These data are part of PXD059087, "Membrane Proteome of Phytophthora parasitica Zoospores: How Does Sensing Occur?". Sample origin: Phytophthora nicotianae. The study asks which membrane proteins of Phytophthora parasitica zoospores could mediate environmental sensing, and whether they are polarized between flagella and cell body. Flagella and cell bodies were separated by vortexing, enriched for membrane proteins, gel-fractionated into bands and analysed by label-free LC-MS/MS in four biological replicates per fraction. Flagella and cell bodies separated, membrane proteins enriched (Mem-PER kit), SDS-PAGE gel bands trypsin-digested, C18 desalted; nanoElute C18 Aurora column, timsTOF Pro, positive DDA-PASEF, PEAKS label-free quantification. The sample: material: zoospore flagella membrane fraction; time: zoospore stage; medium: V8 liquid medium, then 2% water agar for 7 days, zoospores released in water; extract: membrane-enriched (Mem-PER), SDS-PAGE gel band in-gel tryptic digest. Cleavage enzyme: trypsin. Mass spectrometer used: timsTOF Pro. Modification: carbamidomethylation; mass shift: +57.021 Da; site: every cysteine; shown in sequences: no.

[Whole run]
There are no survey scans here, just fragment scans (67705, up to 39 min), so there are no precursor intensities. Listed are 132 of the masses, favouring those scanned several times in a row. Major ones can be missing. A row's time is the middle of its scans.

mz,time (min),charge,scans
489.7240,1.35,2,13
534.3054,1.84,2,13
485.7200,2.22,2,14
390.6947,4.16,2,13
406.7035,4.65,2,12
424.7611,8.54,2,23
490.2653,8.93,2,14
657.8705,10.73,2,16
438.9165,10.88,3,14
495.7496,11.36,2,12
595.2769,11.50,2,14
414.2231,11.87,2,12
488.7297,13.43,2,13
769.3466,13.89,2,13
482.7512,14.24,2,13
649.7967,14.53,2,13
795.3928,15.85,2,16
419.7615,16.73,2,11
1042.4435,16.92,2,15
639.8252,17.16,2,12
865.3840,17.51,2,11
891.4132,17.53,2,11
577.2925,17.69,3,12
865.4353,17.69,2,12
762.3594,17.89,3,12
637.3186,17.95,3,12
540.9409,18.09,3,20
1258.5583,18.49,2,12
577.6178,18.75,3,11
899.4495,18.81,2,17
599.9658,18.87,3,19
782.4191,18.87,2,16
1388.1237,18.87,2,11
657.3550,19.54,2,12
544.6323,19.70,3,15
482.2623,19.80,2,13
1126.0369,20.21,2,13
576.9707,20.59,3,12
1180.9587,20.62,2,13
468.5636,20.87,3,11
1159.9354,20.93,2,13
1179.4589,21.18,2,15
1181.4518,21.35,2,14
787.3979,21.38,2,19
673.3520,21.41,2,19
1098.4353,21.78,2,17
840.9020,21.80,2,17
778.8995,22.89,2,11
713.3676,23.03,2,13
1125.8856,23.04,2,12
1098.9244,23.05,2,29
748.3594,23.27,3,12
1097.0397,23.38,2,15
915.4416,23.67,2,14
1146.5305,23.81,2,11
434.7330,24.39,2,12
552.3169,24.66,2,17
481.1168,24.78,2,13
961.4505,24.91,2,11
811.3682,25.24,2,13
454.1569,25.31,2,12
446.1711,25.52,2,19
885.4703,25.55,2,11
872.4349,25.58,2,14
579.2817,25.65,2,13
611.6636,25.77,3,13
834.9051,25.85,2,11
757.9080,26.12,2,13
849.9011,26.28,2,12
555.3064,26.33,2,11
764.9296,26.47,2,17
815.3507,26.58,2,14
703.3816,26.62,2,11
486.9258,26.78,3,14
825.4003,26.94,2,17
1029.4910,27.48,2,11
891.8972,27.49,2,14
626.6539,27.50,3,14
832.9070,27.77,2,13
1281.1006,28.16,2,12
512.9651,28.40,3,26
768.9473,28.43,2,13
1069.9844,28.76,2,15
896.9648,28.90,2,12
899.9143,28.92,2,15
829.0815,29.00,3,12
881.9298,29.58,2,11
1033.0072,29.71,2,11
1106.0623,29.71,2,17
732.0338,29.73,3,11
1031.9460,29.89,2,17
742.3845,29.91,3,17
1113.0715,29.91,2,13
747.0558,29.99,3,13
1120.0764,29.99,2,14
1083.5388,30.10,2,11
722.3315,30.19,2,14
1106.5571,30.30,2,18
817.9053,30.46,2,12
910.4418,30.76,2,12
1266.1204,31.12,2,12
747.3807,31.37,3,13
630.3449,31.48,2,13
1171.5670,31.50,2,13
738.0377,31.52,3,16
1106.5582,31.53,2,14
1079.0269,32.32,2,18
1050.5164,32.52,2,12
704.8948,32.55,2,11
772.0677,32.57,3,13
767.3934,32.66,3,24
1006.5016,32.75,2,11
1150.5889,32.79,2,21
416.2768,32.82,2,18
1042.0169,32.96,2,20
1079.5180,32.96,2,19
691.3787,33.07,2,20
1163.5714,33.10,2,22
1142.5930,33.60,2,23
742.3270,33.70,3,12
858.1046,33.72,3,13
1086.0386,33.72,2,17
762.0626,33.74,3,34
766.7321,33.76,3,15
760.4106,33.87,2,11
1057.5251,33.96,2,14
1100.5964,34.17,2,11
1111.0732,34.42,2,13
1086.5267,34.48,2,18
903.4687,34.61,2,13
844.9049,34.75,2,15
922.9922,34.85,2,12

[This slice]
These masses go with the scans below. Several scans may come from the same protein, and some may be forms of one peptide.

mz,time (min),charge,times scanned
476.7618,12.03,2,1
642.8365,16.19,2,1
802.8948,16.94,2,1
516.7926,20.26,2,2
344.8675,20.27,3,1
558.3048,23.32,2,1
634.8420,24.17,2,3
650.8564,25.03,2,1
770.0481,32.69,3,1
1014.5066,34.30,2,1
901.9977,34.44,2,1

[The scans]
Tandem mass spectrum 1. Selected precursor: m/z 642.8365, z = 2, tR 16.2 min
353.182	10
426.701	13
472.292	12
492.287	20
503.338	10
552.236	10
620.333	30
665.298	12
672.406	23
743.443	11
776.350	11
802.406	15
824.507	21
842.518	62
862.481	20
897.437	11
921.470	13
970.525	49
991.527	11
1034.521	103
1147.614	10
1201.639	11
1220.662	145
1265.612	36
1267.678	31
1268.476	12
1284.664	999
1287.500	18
Likeliest peptide: HILQQLEEM[Oxidation]K
Chance of being right: 90%
Interpreted peaks:
552.236 → y4
776.350 → y6-NH3
862.481 → b7
970.525 → y8-CH4SO
991.527 → b8
1034.521 → y8
1147.614 → y9
1284.664 → parent

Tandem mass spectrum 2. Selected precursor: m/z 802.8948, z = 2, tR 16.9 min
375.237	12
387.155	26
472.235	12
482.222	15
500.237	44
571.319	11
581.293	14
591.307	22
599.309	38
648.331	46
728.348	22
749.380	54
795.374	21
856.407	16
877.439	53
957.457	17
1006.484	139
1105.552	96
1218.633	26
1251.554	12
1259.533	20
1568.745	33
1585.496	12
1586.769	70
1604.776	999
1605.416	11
Likeliest peptide: EGAEIVEQTGSETVR
Chance of being right: 99%
Interpreted peaks:
375.237 → y3
387.155 → b4
482.222 → b5-H2O
500.237 → b5
581.293 → b6-H2O
591.307 → y5
599.309 → b6
648.331 → y6
728.348 → b7
749.380 → y7
856.407 → b8
877.439 → y8
957.457 → b9
1006.484 → y9
1105.552 → y10
1218.633 → y11
1604.776 → parent

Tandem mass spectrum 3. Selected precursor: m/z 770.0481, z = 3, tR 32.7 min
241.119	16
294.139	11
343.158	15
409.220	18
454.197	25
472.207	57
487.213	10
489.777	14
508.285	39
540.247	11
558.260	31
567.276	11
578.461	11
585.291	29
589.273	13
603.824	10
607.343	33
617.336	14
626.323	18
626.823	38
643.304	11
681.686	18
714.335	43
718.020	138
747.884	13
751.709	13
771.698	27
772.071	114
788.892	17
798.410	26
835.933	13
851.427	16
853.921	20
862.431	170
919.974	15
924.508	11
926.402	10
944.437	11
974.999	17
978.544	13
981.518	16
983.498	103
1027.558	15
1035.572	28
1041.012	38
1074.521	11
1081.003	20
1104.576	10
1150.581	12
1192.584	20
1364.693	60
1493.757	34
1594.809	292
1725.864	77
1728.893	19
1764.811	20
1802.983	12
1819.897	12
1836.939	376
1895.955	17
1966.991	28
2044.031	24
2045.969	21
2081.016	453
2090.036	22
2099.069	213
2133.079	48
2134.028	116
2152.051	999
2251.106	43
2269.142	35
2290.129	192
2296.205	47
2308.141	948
Likeliest peptide: GVADELETELTDGKDQVVYAR
Chance of being right: 99%
Interpreted peaks:
343.158 → b4
409.220 → y3
454.197 → b5-H2O
472.207 → b5
489.777 → y8++
508.285 → y4
567.276 → b6-H2O
585.291 → b6
626.323 → y11++
714.335 → b7
718.020 → y19+++
788.892 → y14-H2O++
853.921 → y15-NH3++
862.431 → y15++
926.402 → b9-H2O
944.437 → b9
978.544 → y8
983.498 → y17++
1035.572 → y9
1041.012 → y18++
1150.581 → y10
1493.757 → y13
1594.809 → y14
1819.897 → y16-NH3
1836.939 → y16
2045.969 → b19-NH3
2081.016 → y18
2134.028 → b20
2152.051 → y19
2251.106 → y20
2308.141 → parent

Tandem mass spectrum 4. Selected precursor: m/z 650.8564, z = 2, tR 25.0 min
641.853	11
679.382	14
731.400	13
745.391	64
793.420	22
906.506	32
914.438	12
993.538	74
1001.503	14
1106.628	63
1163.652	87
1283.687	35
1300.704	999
Likeliest peptide: HGISLNYEVLR
Chance of being right: 99%
Interpreted peaks:
641.853 → parent-H2O++
679.382 → y5
793.420 → y6
906.506 → y7
914.438 → b8
993.538 → y8
1106.628 → y9
1163.652 → y10
1300.704 → parent

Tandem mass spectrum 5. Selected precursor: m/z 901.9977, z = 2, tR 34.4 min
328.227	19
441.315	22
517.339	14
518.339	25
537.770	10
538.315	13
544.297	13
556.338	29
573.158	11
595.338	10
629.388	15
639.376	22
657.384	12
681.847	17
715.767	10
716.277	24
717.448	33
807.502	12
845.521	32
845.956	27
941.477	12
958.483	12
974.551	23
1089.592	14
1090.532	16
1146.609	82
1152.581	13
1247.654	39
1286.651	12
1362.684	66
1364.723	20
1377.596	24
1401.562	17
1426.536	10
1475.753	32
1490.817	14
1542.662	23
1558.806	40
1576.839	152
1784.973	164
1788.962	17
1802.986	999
Likeliest peptide: ILTLDTGDEQSILSVAK
Chance of being right: 99%
Interpreted peaks:
328.227 → b3
441.315 → b4
517.339 → y5
538.315 → b5-H2O
556.338 → b5
629.388 → a6
639.376 → b6-H2O
657.384 → b6
681.847 → y13++
717.448 → y7
845.521 → y8
958.483 → b9
974.551 → y9
1089.592 → y10
1146.609 → y11
1247.654 → y12
1286.651 → b12
1362.684 → y13
1475.753 → y14
1558.806 → y15-H2O
1576.839 → y15
1802.986 → parent

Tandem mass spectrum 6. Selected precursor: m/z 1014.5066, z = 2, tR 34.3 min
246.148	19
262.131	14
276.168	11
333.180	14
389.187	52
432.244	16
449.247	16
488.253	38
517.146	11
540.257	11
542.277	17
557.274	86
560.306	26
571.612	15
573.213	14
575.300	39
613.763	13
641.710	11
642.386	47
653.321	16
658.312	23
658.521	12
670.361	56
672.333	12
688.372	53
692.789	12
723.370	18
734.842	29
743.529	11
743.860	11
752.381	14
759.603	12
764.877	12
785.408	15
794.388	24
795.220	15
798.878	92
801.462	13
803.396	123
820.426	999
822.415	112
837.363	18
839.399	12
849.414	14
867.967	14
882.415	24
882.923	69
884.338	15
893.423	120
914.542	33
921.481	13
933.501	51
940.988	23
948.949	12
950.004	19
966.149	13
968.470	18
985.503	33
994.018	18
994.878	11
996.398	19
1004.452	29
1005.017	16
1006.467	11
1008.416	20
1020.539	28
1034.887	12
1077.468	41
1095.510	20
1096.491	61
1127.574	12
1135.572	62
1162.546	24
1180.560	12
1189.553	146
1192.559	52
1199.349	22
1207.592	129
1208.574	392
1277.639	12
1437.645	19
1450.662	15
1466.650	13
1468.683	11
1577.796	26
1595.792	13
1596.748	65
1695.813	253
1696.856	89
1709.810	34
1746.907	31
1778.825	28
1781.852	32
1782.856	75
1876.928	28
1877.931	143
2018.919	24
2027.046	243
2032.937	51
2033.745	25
Likeliest peptide: unassigned

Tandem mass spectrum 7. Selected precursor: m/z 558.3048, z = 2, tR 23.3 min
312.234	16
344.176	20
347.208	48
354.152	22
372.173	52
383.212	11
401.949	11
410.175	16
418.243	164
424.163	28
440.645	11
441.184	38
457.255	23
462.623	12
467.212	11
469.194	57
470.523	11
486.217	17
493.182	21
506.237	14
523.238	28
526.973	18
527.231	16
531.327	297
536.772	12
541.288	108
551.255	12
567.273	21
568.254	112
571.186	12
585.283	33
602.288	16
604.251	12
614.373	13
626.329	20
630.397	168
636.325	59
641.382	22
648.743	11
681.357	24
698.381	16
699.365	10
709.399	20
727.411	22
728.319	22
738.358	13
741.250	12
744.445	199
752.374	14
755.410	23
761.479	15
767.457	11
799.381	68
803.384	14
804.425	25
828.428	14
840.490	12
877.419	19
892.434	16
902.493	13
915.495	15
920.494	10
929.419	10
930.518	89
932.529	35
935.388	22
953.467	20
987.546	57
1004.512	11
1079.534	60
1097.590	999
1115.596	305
Likeliest peptide: QGWNVIATAR
Chance of being right: 99%
Interpreted peaks:
344.176 → a3
347.208 → y3
354.152 → b3-H2O
372.173 → b3
418.243 → y4
457.255 → y8-NH3++
469.194 → b4-NH3
486.217 → b4
531.327 → y5
567.273 → b5-H2O
568.254 → b5-NH3
585.283 → b5
630.397 → y6
698.381 → b6
727.411 → y7-NH3
744.445 → y7
752.374 → b7-NH3
930.518 → y8
987.546 → y9

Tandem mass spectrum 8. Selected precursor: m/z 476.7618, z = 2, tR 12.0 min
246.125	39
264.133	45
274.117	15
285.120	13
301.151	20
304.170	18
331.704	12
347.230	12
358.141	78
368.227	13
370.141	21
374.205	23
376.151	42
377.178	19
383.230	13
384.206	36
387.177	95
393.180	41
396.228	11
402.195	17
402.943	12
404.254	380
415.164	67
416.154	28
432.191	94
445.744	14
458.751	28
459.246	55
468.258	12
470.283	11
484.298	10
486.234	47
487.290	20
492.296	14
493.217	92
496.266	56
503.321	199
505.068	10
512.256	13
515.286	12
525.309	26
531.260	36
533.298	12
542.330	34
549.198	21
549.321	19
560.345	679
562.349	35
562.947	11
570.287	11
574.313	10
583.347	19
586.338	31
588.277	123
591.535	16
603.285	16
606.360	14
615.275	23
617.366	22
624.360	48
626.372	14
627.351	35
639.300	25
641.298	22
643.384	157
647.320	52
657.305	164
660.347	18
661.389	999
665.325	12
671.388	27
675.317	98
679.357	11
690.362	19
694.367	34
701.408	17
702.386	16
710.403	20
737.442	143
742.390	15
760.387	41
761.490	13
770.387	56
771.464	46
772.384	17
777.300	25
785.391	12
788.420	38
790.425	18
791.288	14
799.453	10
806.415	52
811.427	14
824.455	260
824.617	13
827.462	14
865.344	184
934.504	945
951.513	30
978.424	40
Likeliest peptide: QYTGVGSLK
Chance of being right: 99%
Interpreted peaks:
264.133 → a2
274.117 → b2-H2O
301.151 → internal GVGS
347.230 → y3
376.151 → b3-NH3
393.180 → b3
404.254 → y4
432.191 → b4-H2O
503.321 → y5
531.260 → b5-H2O
542.330 → y6-H2O
560.345 → y6
588.277 → b6-H2O
643.384 → y7-H2O
661.389 → y7
675.317 → b7-H2O
806.415 → b8
824.455 → y8

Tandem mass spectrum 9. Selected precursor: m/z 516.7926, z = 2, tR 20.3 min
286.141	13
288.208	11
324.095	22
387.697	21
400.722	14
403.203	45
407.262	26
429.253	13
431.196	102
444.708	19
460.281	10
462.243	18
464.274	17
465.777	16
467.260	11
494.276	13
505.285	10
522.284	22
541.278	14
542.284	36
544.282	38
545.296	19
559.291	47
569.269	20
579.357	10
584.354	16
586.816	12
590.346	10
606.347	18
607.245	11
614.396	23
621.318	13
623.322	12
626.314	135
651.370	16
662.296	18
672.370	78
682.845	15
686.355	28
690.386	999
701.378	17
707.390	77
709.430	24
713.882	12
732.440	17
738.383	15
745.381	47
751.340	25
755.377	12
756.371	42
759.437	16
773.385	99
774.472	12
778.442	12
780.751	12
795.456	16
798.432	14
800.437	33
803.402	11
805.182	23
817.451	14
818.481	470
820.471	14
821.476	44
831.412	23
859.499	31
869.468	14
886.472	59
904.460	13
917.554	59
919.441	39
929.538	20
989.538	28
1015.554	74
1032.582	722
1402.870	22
Likeliest peptide: DVKPADFIK
Chance of being right: 99%
Interpreted peaks:
407.262 → y3
431.196 → internal PADF
522.284 → y4
544.282 → internal PADFI
626.314 → b6
672.370 → y6-H2O
690.386 → y6
755.377 → b7-H2O
756.371 → b7-NH3
773.385 → b7
818.481 → y7
886.472 → b8
917.554 → y8
1032.582 → parent

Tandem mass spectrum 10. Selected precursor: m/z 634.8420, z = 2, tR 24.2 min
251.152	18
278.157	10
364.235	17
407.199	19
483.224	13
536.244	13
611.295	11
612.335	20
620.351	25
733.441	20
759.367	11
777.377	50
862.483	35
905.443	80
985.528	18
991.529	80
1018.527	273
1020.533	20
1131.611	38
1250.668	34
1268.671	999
Against scan 1, the neutral mass is about 15.99 Da lighter. Recurring here: that scan's b7 and b8. Shifted by that mass: scan 1's y4 to 536.244, y8 to 1018.527, y9 to 1131.611.
Likeliest peptide: HILQQLEEMK
Chance of being right: 99%
Interpreted peaks:
251.152 → b2
278.157 → y2
364.235 → b3
407.199 → y3
536.244 → y4
620.351 → b5
733.441 → b6
759.367 → y6-H2O
777.377 → y6
862.483 → b7
905.443 → y7
991.529 → b8
1018.527 → y8
1131.611 → y9
1268.671 → parent

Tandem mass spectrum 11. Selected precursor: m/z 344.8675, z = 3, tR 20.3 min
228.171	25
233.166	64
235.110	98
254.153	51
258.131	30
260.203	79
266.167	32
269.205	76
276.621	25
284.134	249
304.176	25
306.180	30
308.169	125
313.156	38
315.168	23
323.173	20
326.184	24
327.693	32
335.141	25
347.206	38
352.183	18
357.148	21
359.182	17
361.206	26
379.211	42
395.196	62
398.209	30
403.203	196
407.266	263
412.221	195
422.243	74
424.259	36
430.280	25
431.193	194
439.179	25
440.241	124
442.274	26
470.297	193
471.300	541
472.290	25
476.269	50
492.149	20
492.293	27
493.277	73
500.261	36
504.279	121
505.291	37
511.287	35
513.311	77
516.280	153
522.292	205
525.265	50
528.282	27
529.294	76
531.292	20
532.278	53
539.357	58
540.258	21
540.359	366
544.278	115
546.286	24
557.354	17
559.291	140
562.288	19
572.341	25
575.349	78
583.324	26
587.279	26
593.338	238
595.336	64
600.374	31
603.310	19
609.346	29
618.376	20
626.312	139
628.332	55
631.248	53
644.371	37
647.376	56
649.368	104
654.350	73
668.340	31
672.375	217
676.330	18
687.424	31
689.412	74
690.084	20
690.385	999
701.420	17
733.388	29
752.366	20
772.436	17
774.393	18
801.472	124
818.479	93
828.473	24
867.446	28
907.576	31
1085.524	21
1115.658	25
The same neutral mass as scan 9, in a different charge state and at about the same time. The peaks in common include that scan's b6, y3, y4, y6 and y7.
Likeliest peptide: DVKPADFIK
Chance of being right: 90%
Interpreted peaks:
407.266 → y3
412.221 → internal KPAD
422.243 → b4-H2O
431.193 → internal PADF
493.277 → b5-H2O
504.279 → y4-H2O
511.287 → b5
522.292 → y4
544.278 → internal PADFI
593.338 → y5
626.312 → b6
672.375 → y6-H2O
690.385 → y6
818.479 → y7

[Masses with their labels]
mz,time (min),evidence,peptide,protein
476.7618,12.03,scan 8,QYTGVGSLK,40S ribosomal protein S19-1 (A0A0W8BY81)
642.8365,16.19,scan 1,HILQQLEEM[Oxidation]K,40S ribosomal protein S19-1 (A0A0W8BY81)
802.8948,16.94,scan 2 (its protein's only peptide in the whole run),EGAEIVEQTGSETVR,SBDS family rRNA metabolism protein (W2J4X2) (rests on one peptide)
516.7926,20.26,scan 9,DVKPADFIK,40S ribosomal protein S19-1 (A0A0W8BY81)
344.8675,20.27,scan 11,DVKPADFIK,40S ribosomal protein S19-1 (A0A0W8BY81)
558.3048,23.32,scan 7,QGWNVIATAR,HTH CENPB-type domain-containing protein (W2KFG5)
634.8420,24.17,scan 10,HILQQLEEMK,40S ribosomal protein S19-1 (A0A0W8BY81)
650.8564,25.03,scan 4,HGISLNYEVLR,GOLD domain-containing protein (W2IFM7)
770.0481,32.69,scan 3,GVADELETELTDGKDQVVYAR,GOLD domain-containing protein (W2IFM7)
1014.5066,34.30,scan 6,not assigned,-
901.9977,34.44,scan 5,ILTLDTGDEQSILSVAK,HTH CENPB-type domain-containing protein (W2KFG5)

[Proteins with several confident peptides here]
- Scans 1, 8, 9, 10 and 11: 3 peptides of 40S ribosomal protein S19-1 (AM587_10011173, A0A0W8BY81). These scans cover residues 17-25, 77-85 and 111-120 of its 154 residues.
- Scans 3 and 4: 2 peptides of GOLD domain-containing protein (L916_14634, W2IFM7). These scans cover residues 44-75 of its 207 residues.
- Scans 5 and 7: 2 peptides of HTH CENPB-type domain-containing protein (L917_16296, W2KFG5). These scans cover residues 26-35 and 51-67 of its 649 residues.